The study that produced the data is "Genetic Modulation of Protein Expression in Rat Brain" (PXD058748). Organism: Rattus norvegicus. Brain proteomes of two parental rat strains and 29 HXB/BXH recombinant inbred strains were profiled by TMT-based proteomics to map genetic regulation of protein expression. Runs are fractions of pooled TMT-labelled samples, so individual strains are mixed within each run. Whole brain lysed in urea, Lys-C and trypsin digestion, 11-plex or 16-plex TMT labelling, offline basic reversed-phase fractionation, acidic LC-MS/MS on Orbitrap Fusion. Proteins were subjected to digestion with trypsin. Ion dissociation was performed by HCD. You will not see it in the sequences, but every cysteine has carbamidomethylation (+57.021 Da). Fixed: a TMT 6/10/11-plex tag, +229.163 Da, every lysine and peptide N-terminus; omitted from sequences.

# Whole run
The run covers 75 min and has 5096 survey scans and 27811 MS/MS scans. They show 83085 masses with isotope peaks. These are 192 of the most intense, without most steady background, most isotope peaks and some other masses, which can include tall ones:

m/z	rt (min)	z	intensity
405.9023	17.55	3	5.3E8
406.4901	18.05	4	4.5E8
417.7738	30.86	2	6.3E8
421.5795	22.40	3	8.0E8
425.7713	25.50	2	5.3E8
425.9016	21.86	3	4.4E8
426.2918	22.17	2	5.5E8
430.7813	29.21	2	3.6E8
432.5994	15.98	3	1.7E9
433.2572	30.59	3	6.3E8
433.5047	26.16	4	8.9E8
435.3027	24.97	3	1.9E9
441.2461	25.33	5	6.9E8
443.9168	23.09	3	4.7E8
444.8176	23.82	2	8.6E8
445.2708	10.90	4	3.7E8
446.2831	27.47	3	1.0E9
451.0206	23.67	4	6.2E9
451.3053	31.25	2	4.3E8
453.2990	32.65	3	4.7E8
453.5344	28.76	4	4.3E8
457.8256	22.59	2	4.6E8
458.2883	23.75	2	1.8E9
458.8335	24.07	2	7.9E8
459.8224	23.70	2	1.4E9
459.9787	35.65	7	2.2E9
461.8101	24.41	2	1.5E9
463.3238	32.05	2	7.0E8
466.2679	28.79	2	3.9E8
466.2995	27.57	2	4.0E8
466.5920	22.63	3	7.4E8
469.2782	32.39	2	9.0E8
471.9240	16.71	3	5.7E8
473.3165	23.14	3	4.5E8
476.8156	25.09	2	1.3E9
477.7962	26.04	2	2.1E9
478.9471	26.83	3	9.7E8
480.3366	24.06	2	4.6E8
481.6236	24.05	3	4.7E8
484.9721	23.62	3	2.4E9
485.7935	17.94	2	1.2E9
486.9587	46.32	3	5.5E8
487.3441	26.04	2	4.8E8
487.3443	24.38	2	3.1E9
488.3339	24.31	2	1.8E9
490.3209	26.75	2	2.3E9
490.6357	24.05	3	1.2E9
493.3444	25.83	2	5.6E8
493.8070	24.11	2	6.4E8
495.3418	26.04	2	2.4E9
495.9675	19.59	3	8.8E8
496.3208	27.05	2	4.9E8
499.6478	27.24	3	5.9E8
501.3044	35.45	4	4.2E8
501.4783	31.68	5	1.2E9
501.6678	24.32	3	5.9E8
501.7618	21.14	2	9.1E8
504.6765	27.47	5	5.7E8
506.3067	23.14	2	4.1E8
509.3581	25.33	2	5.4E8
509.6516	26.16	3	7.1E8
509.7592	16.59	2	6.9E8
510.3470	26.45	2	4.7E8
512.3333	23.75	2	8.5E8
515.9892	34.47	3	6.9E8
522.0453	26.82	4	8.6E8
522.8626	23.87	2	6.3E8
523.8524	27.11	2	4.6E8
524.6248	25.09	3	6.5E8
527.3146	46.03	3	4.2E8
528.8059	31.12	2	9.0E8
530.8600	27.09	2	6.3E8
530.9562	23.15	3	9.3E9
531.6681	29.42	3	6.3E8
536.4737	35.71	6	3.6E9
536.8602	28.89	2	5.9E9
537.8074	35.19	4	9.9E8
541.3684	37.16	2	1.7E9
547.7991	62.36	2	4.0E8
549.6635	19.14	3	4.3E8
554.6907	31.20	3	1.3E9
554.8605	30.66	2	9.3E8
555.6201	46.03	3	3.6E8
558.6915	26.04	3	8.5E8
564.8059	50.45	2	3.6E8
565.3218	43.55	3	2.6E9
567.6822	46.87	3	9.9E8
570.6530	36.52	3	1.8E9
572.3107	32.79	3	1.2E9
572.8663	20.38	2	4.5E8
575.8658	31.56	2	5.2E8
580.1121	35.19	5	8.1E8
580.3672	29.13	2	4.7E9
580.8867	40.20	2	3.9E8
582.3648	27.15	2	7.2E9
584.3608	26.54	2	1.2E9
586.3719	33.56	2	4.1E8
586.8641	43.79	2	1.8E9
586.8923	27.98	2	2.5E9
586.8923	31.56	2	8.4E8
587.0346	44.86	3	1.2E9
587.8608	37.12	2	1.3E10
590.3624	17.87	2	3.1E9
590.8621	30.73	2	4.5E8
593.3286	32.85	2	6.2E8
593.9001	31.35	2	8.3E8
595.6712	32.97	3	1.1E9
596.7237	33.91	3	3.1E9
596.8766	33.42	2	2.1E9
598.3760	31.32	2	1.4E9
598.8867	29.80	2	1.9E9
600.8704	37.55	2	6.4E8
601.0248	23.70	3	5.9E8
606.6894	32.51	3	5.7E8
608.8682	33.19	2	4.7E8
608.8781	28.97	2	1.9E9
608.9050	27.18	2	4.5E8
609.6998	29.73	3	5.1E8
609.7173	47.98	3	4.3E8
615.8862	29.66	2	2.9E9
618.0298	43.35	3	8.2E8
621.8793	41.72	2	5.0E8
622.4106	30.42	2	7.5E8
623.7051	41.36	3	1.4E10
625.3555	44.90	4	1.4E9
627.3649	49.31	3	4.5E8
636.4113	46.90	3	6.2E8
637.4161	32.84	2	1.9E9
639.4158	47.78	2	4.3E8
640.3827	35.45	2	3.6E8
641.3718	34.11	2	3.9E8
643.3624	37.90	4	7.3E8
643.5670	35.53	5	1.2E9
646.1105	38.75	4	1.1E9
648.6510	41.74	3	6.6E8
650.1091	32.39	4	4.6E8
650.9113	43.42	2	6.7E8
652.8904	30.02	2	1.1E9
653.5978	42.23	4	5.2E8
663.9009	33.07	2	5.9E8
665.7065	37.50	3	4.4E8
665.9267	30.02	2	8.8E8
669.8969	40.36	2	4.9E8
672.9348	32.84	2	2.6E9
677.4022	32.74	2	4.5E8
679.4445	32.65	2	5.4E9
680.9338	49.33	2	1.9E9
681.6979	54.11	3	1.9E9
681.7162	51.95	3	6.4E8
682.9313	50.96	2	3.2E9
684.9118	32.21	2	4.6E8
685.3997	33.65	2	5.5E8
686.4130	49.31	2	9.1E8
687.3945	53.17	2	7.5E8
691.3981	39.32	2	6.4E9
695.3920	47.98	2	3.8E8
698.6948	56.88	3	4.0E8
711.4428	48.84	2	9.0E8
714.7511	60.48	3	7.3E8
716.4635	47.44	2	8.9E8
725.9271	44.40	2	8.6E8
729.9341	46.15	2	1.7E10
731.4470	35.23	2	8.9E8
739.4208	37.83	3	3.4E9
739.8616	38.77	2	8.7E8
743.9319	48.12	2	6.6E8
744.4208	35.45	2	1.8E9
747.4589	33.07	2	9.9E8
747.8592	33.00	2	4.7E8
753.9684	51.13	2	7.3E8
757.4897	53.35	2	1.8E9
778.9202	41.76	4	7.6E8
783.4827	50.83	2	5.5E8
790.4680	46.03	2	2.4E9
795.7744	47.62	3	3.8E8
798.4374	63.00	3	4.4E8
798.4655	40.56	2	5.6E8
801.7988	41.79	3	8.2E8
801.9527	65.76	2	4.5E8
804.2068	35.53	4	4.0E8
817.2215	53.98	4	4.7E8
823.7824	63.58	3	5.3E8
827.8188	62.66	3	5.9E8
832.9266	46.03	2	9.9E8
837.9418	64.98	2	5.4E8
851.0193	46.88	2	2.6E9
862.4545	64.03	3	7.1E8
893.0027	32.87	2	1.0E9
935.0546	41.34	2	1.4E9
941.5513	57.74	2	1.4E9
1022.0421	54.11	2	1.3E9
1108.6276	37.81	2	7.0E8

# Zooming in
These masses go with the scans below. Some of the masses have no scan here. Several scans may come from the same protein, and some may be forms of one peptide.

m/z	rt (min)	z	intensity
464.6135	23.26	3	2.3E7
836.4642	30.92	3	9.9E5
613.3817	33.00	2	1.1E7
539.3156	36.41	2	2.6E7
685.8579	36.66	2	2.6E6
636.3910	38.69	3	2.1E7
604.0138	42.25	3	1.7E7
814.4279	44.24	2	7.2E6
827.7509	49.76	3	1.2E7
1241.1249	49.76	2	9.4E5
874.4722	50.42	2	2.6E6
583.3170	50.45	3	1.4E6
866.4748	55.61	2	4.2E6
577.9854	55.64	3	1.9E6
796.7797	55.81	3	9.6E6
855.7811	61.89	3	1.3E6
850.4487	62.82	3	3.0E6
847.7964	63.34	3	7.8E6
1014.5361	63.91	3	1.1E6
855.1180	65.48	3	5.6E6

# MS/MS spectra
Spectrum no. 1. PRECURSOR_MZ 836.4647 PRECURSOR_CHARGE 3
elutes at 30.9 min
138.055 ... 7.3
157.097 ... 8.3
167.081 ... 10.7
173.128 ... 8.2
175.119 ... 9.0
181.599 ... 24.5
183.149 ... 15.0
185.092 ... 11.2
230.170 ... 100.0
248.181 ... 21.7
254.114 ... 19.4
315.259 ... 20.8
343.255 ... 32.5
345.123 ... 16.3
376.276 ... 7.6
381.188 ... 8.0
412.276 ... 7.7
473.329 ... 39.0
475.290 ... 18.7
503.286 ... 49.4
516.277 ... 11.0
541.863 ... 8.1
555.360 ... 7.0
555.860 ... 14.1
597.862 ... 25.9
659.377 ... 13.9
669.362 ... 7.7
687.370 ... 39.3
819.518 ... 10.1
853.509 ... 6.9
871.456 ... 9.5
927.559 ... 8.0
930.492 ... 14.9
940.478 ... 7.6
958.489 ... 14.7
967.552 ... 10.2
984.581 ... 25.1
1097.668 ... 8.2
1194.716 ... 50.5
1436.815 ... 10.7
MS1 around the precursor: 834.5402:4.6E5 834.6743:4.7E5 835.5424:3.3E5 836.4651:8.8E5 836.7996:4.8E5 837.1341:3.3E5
Peak assignments: 376.276 y1; 473.329 y2; 927.559 y7; 984.581 y8; 1097.668 y9; 1194.716 y10; 597.862 y10++; 1436.815 y13; 343.255 b1; 503.286 b2; 687.370 b4; 871.456 b6; 958.489 b7; 853.509 y6-NH3; 967.552 y8-NH3; 669.362 b4-H2O; 940.478 b7-H2O; 315.259 a1; 475.290 a2; 659.377 a4; 930.492 a7; 157.097 internal PS-CO; 167.081 internal PS-H2O; 185.092 internal PS; 345.123 internal CPS; 230.170 tag ion
Putative peptide: LCPSPSSLGGQPLGGPGSRPK [99%]
Protein: Voltage-dependent T-type calcium channel subunit alpha-1G (Cacna1g, O54898)

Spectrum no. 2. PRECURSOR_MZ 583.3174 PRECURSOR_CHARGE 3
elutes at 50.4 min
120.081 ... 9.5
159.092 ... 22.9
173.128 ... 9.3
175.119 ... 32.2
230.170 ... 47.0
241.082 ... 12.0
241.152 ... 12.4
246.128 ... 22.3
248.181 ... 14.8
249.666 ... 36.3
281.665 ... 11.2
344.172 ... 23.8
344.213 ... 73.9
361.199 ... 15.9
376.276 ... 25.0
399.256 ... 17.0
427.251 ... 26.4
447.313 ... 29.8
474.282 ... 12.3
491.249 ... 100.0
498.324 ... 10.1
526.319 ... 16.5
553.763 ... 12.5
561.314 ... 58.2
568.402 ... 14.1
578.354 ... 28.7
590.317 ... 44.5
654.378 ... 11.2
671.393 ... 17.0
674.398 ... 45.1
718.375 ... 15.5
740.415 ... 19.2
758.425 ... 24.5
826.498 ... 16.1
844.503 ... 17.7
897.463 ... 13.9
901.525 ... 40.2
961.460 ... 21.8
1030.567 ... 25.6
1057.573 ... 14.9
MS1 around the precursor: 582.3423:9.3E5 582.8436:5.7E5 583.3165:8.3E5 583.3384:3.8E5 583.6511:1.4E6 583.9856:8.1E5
Peak assignments: 175.119 y1; 361.199 y2; 474.282 y3; 561.314 y4; 674.398 y5; 844.503 y7; 901.525 y8; 1030.567 y9; 344.213 b1; 491.249 b2; 590.317 b3; 718.375 b4; 961.460 b7; 344.172 y2-NH3; 826.498 y7-H2O; 427.251 b2-CH4SO; 526.319 b3-CH4SO; 654.378 b4-CH4SO; 897.463 b7-CH4SO; 159.092 immonium W; 230.170 tag ion
Putative peptide: NM(+15.99)VQEGGLLSLWR [99%]
Protein: Mitochondrial adenyl nucleotide antiporter SLC25A23 (Slc25a23, M0R4V4)

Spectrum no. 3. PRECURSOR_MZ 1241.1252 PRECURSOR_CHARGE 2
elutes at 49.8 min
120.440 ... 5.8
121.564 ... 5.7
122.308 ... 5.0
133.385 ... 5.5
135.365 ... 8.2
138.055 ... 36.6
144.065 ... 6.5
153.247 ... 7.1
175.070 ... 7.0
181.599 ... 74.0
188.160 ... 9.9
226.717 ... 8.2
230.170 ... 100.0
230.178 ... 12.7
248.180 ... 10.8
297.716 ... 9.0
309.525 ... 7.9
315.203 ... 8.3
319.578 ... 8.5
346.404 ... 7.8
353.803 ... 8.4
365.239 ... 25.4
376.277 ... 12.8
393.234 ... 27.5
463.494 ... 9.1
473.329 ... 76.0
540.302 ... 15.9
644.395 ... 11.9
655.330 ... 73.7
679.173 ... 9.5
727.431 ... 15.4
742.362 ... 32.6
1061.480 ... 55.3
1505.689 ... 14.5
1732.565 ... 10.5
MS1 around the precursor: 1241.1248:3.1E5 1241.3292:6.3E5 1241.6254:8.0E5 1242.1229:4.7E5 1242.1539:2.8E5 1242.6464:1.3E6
Peak assignments: 376.277 y1; 473.329 y2; 644.395 y4; 393.234 b1; 540.302 b2; 655.330 b3; 742.362 b4; 1061.480 b7; 727.431 y5-CH4SO; 365.239 a1; 175.070 internal SS; 230.170 tag ion
Putative peptide: YFDSFGDLSSASAIM(+15.99)GNPK [90%]
Protein: Hemoglobin subunit beta-1 (Hbb, P02091) (or a close relative)

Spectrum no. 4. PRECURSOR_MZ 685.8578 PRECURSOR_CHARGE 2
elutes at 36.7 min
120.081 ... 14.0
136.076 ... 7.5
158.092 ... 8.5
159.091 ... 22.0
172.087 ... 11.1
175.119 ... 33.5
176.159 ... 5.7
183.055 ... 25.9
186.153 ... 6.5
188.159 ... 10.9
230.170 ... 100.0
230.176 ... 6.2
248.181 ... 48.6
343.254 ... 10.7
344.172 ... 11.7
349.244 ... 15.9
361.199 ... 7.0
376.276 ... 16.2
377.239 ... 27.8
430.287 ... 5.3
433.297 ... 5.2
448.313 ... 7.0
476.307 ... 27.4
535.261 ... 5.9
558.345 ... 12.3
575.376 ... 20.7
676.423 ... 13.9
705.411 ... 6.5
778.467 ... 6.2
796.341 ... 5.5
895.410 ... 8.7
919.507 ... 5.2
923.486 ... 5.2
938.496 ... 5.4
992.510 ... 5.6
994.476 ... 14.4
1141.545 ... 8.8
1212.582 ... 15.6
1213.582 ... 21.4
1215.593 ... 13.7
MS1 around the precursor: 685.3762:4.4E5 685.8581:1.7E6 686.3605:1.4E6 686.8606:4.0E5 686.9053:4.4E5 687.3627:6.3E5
Peak assignments: 175.119 y1; 361.199 y2; 535.261 y4; 796.341 y6; 895.410 y7; 994.476 y8; 377.239 b1; 476.307 b2; 575.376 b3; 676.423 b4; 923.486 b6; 158.092 y1-NH3; 344.172 y2-NH3; 992.510 b7-H2O; 349.244 a1; 448.313 a2; 120.081 immonium F; 159.091 immonium W; 230.170 tag ion
Putative peptide: FVVTCSSWR [99%]
Protein: Peroxisomal carnitine O-octanoyltransferase (Crot, P11466)

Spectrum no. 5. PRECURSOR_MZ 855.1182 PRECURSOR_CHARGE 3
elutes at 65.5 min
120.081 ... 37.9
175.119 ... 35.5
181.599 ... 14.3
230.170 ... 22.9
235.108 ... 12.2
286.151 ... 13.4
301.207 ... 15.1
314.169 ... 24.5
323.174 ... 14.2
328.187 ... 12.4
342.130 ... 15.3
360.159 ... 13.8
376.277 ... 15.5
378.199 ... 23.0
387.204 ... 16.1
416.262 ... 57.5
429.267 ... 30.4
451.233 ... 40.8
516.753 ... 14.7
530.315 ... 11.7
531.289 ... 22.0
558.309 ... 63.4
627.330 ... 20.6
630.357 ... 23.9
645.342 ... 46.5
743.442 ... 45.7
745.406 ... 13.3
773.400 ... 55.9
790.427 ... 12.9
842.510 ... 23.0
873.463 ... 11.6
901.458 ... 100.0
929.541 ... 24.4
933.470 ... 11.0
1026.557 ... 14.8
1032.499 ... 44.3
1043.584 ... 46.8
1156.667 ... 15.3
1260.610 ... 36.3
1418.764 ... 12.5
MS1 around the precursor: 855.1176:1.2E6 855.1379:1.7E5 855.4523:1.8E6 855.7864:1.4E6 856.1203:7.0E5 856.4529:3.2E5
Peak assignments: 175.119 y1; 416.262 y3; 531.289 y4; 630.357 y5; 743.442 y6; 842.510 y7; 929.541 y8; 1043.584 y9; 1156.667 y10; 1418.764 y12; 301.207 b1; 429.267 b2; 558.309 b3; 645.342 b4; 773.400 b5; 901.458 b6; 1032.499 b7; 1260.610 b9; 286.151 y2-NH3; 1026.557 y9-NH3; 627.330 b4-H2O; 530.315 a3; 745.406 a5; 873.463 a6; 328.187 internal IVD; 360.159 internal MID; 120.081 immonium F; 230.170 tag ion
Putative peptide: AQESQQMIDFLNSVIVDLQR [99%]
Protein: CAP-Gly domain-containing linker protein 1 (Clip1, Q9JK25)

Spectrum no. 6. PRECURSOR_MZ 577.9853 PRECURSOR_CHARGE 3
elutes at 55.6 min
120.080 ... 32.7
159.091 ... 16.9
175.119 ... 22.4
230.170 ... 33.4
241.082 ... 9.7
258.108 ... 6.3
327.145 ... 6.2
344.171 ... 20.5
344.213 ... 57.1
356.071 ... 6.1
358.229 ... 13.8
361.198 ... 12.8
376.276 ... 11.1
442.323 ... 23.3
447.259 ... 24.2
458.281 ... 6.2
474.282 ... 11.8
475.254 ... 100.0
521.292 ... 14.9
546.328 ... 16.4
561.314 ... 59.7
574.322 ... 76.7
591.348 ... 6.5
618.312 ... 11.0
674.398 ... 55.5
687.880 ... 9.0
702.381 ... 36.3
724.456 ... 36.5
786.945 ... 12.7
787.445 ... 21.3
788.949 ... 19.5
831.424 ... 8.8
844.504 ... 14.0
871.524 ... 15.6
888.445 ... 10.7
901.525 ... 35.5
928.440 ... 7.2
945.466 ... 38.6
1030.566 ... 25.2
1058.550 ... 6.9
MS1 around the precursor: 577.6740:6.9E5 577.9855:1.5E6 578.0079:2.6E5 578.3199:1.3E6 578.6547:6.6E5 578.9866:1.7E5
Against scan 2, the neutral mass is about 16.00 Da lighter. The peaks in common include that scan's y1, y2, y3, y4, y5, y7, y8 and y9. Moved by the same mass: scan 2's b2 to 475.254, b3 to 574.322, b4 to 702.381, b7 to 945.466.
Peak assignments: 175.119 y1; 361.198 y2; 474.282 y3; 561.314 y4; 674.398 y5; 844.504 y7; 901.525 y8; 1030.566 y9; 344.213 b1; 475.254 b2; 574.322 b3; 702.381 b4; 831.424 b5; 888.445 b6; 945.466 b7; 1058.550 b8; 344.171 y2-NH3; 928.440 b7-NH3; 447.259 a2; 546.328 a3; 258.108 internal QE; 159.091 immonium W; 230.170 tag ion
Putative peptide: NMVQEGGLLSLWR [99%]
Protein: Mitochondrial adenyl nucleotide antiporter SLC25A23 (Slc25a23, M0R4V4)

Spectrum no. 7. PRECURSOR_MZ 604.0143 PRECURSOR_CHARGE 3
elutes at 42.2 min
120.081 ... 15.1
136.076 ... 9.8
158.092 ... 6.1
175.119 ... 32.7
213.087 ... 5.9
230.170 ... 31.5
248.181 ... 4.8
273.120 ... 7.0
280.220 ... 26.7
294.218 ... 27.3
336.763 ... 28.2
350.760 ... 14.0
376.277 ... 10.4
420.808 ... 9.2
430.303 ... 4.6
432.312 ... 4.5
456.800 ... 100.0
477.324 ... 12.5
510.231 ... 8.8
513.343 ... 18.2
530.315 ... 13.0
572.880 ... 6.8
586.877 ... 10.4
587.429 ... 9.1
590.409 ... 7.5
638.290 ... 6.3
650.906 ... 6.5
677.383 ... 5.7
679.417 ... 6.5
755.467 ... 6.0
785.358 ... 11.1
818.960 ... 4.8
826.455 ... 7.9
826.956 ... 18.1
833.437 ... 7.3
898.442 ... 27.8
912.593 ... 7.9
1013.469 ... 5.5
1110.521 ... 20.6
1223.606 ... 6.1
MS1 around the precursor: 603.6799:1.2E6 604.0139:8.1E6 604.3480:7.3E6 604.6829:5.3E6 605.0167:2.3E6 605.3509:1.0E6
Peak assignments: 175.119 y1; 510.231 y4; 638.290 y5; 785.358 y6; 898.442 y7; 1013.469 y8; 1110.521 y9; 1223.606 y10; 587.429 b1; 294.218 b1++; 350.760 b2++; 912.593 b4; 456.800 b4++; 513.343 b5++; 586.877 b6++; 650.906 b7++; 679.417 b8++; 158.092 y1-NH3; 273.120 y2-NH3; 213.087 internal PD; 120.081 immonium F; 136.076 immonium Y; 230.170 tag ion
Putative peptide: KLPDIFQGYDR [99%]
Protein: Fam91a1 protein (Fam91a1, B2RYP3)

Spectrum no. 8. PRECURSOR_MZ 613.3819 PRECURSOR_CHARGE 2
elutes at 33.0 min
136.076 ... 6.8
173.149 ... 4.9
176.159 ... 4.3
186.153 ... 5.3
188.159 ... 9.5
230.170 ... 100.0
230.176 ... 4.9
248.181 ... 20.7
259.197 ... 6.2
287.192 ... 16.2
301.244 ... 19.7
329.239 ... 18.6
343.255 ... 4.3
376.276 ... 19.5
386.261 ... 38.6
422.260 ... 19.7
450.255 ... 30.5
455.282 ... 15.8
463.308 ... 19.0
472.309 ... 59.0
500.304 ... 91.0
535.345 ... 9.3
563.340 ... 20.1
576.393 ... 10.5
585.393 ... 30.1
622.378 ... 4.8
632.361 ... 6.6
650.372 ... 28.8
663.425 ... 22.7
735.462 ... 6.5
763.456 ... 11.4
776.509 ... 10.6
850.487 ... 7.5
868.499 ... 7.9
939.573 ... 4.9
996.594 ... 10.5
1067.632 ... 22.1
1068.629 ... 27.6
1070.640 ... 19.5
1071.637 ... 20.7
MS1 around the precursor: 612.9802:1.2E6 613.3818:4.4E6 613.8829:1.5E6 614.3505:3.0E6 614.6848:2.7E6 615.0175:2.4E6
Peak assignments: 376.276 y1; 463.308 y2; 576.393 y3; 663.425 y4; 776.509 y5; 939.573 y6; 287.192 b1; 450.255 b2; 563.340 b3; 650.372 b4; 763.456 b5; 850.487 b6; 632.361 b4-H2O; 259.197 a1; 422.260 a2; 535.345 a3; 622.378 a4; 735.462 a5; 136.076 immonium Y; 230.170 tag ion
Putative peptide: GYLSLSK [99%]
Protein: Phosphatidylserine lipase ABHD16A (Abhd16a, Q6MG55)

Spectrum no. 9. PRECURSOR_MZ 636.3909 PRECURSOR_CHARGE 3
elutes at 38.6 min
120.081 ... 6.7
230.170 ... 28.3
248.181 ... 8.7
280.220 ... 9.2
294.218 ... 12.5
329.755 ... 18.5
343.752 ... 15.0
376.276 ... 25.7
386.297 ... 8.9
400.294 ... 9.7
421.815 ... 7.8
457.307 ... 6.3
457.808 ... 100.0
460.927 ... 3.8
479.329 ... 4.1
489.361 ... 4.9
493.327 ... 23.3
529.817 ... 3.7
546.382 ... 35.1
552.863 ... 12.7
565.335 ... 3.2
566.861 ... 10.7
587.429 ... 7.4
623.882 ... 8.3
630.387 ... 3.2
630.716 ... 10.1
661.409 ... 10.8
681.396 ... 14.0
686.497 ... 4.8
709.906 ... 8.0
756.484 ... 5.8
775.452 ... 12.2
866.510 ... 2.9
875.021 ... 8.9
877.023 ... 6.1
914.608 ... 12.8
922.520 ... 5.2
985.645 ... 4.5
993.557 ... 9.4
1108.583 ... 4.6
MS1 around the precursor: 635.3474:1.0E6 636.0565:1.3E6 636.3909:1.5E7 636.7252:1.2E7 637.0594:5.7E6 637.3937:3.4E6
Peak assignments: 376.276 y1; 489.361 y2; 546.382 y3; 661.409 y4; 1108.583 y8; 587.429 b1; 294.218 b1++; 686.497 b2; 343.752 b2++; 400.294 b3++; 623.882 b7++; 681.396 b8++; 709.906 b9++; 630.387 parent-H2O+++; 630.716 parent-NH3+++; 120.081 immonium F; 230.170 tag ion
Putative peptide: KVINAFDDGLK [99%]
Protein: Hemoglobin subunit beta-1 (Hbb, P02091) (or a close relative)

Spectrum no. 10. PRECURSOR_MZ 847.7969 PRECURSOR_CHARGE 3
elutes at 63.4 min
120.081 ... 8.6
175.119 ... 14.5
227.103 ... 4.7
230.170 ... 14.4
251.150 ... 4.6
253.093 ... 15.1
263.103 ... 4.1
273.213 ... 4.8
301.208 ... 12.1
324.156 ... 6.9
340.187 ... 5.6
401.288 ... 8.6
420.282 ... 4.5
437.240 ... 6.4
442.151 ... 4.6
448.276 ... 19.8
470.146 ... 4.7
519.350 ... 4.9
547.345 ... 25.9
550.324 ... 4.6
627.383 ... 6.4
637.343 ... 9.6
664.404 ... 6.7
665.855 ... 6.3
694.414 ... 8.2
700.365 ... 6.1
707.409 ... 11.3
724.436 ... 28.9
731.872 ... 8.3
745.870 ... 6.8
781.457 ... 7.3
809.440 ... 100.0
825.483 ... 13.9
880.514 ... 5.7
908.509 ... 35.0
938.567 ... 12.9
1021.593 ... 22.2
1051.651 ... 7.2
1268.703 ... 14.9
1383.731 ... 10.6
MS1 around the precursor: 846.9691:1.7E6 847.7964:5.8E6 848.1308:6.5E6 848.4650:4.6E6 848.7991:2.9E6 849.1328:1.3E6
Peak assignments: 175.119 y1; 401.288 y3; 627.383 y5; 724.436 y6; 825.483 y7; 938.567 y8; 1051.651 y9; 1268.703 y11; 1383.731 y12; 301.208 b1; 448.276 b2; 547.345 b3; 694.414 b4; 809.440 b5; 908.509 b6; 1021.593 b7; 637.343 b9++; 665.855 b10++; 745.870 b11++; 707.409 y6-NH3; 273.213 a1; 420.282 a2; 519.350 a3; 880.514 a6; 227.103 internal PE; 251.150 internal LH; 253.093 internal HD; 263.103 internal FD; 324.156 internal PPE; 340.187 internal PEL; 437.240 internal PPEL; 470.146 internal HDGC; 550.324 internal PPELL; 120.081 immonium F; 230.170 tag ion
Putative peptide: AFVFDVLHDGCLITPPELLR [99%]
Protein: Peroxisomal carnitine O-octanoyltransferase (Crot, P11466)

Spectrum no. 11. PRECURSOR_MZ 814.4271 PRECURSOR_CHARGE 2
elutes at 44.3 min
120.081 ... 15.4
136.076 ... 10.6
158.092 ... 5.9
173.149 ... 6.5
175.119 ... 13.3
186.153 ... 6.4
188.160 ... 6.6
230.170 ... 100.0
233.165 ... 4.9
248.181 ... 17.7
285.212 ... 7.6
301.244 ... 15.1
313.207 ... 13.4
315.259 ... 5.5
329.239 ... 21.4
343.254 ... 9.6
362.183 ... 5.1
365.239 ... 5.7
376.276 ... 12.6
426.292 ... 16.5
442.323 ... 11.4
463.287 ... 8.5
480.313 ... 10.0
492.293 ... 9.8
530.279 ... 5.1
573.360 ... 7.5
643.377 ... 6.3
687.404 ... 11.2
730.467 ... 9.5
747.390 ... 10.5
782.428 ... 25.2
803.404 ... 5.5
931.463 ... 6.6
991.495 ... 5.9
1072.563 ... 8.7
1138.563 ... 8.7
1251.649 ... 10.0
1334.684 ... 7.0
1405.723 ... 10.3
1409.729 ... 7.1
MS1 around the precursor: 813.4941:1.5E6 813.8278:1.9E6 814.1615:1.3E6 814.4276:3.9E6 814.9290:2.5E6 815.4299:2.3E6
Peak assignments: 175.119 y1; 492.293 y4; 991.495 y8; 1138.563 y9; 1251.649 y10; 158.092 y1-NH3; 362.183 y3-NH3; 426.292 b2-CH4SO; 573.360 b3-CH4SO; 687.404 b4-CH4SO; 1072.563 b7-CH4SO; 782.428 parent-CH4SO++; 120.081 immonium F; 230.170 tag ion
Putative peptide: M(+15.99)LFNQQELFGR [99%]
Protein: Inhibitor of carbonic anhydrase (Inhca, A0ABK0LXQ3)

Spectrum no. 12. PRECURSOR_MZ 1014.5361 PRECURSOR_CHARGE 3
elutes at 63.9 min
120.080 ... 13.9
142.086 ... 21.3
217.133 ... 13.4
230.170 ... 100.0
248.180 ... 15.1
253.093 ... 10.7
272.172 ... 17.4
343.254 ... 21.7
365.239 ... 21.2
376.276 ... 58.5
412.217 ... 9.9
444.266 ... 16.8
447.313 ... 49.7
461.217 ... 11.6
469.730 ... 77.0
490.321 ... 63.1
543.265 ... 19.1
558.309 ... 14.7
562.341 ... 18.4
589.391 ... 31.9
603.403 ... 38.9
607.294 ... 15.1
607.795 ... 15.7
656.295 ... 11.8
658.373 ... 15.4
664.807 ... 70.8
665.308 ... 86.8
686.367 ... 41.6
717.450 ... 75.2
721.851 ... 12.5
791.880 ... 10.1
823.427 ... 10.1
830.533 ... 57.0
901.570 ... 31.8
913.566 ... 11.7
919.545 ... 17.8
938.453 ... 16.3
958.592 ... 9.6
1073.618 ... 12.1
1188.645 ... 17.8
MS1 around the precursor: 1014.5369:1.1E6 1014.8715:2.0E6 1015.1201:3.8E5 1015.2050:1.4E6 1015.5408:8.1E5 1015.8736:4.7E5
Peak assignments: 376.276 y1; 603.403 y3; 343.254 b1; 490.321 b2; 589.391 b3; 717.450 b4; 830.533 b5; 901.570 b6; 958.592 b7; 1073.618 b8; 1188.645 b9; 913.566 y6-CH4SO; 120.080 immonium F; 230.170 tag ion
Putative peptide: LFVQLAGDDM(+15.99)EVSATELM(+15.99)NILNK [99%]
Protein: Calpain small subunit 1 (Capns1, Q64537)

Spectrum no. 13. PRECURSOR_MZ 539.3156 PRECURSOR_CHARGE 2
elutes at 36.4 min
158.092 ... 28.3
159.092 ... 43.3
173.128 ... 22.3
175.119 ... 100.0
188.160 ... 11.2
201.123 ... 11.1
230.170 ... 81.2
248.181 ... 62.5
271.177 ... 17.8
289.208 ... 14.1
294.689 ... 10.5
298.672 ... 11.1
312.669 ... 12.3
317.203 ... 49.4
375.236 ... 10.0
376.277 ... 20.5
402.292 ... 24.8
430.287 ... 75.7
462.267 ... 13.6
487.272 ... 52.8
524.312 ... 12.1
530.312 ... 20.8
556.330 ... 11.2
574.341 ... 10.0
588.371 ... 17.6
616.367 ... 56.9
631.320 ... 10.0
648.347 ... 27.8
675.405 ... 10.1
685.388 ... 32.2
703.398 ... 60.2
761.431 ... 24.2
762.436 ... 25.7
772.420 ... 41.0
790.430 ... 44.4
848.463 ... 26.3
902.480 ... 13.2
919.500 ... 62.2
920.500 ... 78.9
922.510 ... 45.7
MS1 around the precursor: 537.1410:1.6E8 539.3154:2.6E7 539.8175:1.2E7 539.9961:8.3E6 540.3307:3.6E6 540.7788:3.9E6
Peak assignments: 175.119 y1; 375.236 y3; 462.267 y4; 648.347 y5; 761.431 y6; 317.203 b1; 430.287 b2; 616.367 b3; 703.398 b4; 790.430 b5; 158.092 y1-NH3; 271.177 y2-NH3; 631.320 y5-NH3; 685.388 b4-H2O; 772.420 b5-H2O; 289.208 a1; 402.292 a2; 588.371 a3; 675.405 a4; 762.436 a5; 530.312 parent-H2O++; 173.128 internal SL-CO; 201.123 internal SL; 159.092 immonium W; 230.170 tag ion
Putative peptide: SLWSSLR [99%]
Protein: ADP-dependent glucokinase (Adpgk, G3V784)

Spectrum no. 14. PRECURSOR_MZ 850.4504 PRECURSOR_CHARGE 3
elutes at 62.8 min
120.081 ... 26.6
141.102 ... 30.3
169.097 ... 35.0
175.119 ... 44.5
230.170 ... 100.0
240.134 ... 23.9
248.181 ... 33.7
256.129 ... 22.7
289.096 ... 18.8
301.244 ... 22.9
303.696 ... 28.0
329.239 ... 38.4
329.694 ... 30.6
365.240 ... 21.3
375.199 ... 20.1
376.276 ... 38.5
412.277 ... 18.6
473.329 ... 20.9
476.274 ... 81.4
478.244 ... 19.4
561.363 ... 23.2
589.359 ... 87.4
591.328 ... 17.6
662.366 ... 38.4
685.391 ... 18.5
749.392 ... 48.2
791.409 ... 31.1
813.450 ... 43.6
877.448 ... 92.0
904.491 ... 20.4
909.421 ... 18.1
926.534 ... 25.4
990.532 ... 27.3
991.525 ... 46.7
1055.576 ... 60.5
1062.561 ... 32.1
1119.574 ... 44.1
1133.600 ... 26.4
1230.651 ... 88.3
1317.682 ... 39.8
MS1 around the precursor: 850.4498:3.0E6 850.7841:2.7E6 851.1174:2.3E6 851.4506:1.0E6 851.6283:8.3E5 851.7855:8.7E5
Peak assignments: 175.119 y1; 478.244 y4; 591.328 y5; 662.366 y6; 791.409 y7; 904.491 y8; 991.525 y9; 1062.561 y10; 1133.600 y11; 1230.651 y12; 1317.682 y13; 329.239 b1; 476.274 b2; 589.359 b3; 749.392 b4; 877.448 b5; 990.532 b6; 1119.574 b7; 412.277 b2-CH4SO; 685.391 b4-CH4SO; 813.450 b5-CH4SO; 926.534 b6-CH4SO; 1055.576 b7-CH4SO; 301.244 a1; 561.363 a3; 141.102 internal PA-CO; 169.097 internal PA; 240.134 internal PAA; 256.129 internal SPA; 289.096 internal CQ; 230.170 tag ion
Putative peptide: VM(+15.99)ICQLEISPAASLEALTMAR [99%]
Protein: Ribokinase (Rbks, A6HA35)

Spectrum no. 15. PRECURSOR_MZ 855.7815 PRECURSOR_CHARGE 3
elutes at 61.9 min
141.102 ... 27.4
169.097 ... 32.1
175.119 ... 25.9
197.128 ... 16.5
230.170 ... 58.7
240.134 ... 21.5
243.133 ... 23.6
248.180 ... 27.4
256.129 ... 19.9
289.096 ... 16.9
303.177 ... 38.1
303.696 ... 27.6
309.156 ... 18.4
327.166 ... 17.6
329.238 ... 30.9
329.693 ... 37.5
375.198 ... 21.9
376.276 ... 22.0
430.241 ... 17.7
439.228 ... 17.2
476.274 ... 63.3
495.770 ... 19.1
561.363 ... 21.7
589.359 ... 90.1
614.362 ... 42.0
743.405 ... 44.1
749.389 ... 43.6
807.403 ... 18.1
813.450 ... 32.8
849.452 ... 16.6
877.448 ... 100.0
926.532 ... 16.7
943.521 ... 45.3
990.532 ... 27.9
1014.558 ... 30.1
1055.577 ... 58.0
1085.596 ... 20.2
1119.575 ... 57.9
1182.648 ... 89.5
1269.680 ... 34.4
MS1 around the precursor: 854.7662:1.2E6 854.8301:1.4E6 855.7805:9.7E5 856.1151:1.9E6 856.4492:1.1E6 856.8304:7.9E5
Against scan 14, this peptide measures about 15.99 Da heavier. The peaks in common include that scan's b1, b2, b3, b4, b5, b6, b7 and y1. Moved by the same mass: that scan's y7 to 807.403.
Peak assignments: 175.119 y1; 807.403 y7; 329.238 b1; 476.274 b2; 589.359 b3; 749.389 b4; 877.448 b5; 990.532 b6; 1119.575 b7; 430.241 y4-CH4SO; 614.362 y6-CH4SO; 743.405 y7-CH4SO; 943.521 y9-CH4SO; 1014.558 y10-CH4SO; 1085.596 y11-CH4SO; 1182.648 y12-CH4SO; 1269.680 y13-CH4SO; 813.450 b5-CH4SO; 926.532 b6-CH4SO; 1055.577 b7-CH4SO; 561.363 a3; 849.452 a5; 240.134 internal PAA; 256.129 internal SPA; 327.166 internal SPAA; 230.170 tag ion
Putative peptide: VM(+15.99)ICQLEISPAASLEALTM(+15.99)AR [90%]
Protein: Ribokinase (Rbks, A6HA35)

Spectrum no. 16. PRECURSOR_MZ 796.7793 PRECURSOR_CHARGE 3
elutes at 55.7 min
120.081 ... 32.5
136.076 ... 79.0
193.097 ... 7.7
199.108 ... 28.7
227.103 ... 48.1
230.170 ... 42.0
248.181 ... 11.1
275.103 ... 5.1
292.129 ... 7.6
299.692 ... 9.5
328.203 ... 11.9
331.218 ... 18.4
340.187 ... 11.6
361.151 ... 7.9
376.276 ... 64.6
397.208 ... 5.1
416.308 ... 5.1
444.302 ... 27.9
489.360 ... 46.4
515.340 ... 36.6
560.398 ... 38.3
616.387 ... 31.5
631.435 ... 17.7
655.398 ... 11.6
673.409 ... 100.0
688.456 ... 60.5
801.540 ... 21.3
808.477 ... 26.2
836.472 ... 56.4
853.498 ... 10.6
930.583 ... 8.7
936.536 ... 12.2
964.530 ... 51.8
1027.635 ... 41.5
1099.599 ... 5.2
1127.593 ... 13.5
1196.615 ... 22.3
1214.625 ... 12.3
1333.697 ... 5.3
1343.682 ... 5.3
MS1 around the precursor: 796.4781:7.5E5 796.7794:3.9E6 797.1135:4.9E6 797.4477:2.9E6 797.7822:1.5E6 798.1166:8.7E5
Peak assignments: 376.276 y1; 489.360 y2; 560.398 y3; 631.435 y4; 688.456 y5; 801.540 y6; 930.583 y7; 1027.635 y8; 331.218 b1; 444.302 b2; 515.340 b3; 616.387 b4; 673.409 b5; 836.472 b6; 964.530 b7; 1127.593 b8; 1214.625 b9; 655.398 b5-H2O; 1196.615 b9-H2O; 1343.682 b10-H2O; 416.308 a2; 808.477 a6; 936.536 a7; 1099.599 a8; 199.108 internal PE-CO; 227.103 internal PE; 292.129 internal YQ; 340.187 internal PEL; 397.208 internal PELG; 120.081 immonium F; 136.076 immonium Y; 230.170 tag ion
Putative peptide: TLATGYQYSFPELGAALK [99%]
Protein: Short chain dehydrogenase/reductase family 39U, member 1 (Sdr39u1, A0A8I6AMY4)

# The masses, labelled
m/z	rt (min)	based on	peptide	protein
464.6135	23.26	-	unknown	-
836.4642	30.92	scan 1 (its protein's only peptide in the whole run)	LCPSPSSLGGQPLGGPGSRPK	Cacna1g (rests on one peptide)
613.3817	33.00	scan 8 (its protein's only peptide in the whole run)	GYLSLSK	Abhd16a (rests on one peptide)
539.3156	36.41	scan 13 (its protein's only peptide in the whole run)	SLWSSLR	Adpgk (rests on one peptide)
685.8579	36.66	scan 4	FVVTCSSWR	Crot
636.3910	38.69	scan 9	KVINAFDDGLK	Hbb (or a close relative)
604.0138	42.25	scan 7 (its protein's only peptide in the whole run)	KLPDIFQGYDR	Fam91a1 (rests on one peptide)
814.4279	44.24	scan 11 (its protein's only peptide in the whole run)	M(+15.99)LFNQQELFGR	Inhca (rests on one peptide)
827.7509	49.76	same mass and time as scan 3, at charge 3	YFDSFGDLSSASAIM(+15.99)GNPK	Hbb (or a close relative)
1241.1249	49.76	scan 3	YFDSFGDLSSASAIM(+15.99)GNPK	Hbb (or a close relative)
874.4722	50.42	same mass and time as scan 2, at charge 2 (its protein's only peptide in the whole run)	NM(+15.99)VQEGGLLSLWR	Slc25a23 (rests on one peptide)
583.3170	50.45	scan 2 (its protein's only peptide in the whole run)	NM(+15.99)VQEGGLLSLWR	Slc25a23 (rests on one peptide)
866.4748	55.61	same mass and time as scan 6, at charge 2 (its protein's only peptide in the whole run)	NMVQEGGLLSLWR	Slc25a23 (rests on one peptide)
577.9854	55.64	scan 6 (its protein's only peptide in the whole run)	NMVQEGGLLSLWR	Slc25a23 (rests on one peptide)
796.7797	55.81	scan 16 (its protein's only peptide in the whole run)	TLATGYQYSFPELGAALK	Sdr39u1 (rests on one peptide)
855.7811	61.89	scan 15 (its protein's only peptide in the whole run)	VM(+15.99)ICQLEISPAASLEALTM(+15.99)AR	Rbks (rests on one peptide)
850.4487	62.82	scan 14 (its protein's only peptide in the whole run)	VM(+15.99)ICQLEISPAASLEALTMAR	Rbks (rests on one peptide)
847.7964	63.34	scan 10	AFVFDVLHDGCLITPPELLR	Crot
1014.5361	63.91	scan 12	LFVQLAGDDM(+15.99)EVSATELM(+15.99)NILNK	Capns1
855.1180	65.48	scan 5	AQESQQMIDFLNSVIVDLQR	Clip1

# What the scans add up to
- Scans 3 and 9: 2 peptides of Hemoglobin subunit beta-1 (Hbb, P02091). These scans cover residues 42-60 and 67-77 of its 147 residues. 1 of the peptides could also come from a close relative.
- Scans 4 and 10: 2 peptides of Peroxisomal carnitine O-octanoyltransferase (Crot, P11466). These scans cover residues 200-219 and 574-582 of its 612 residues.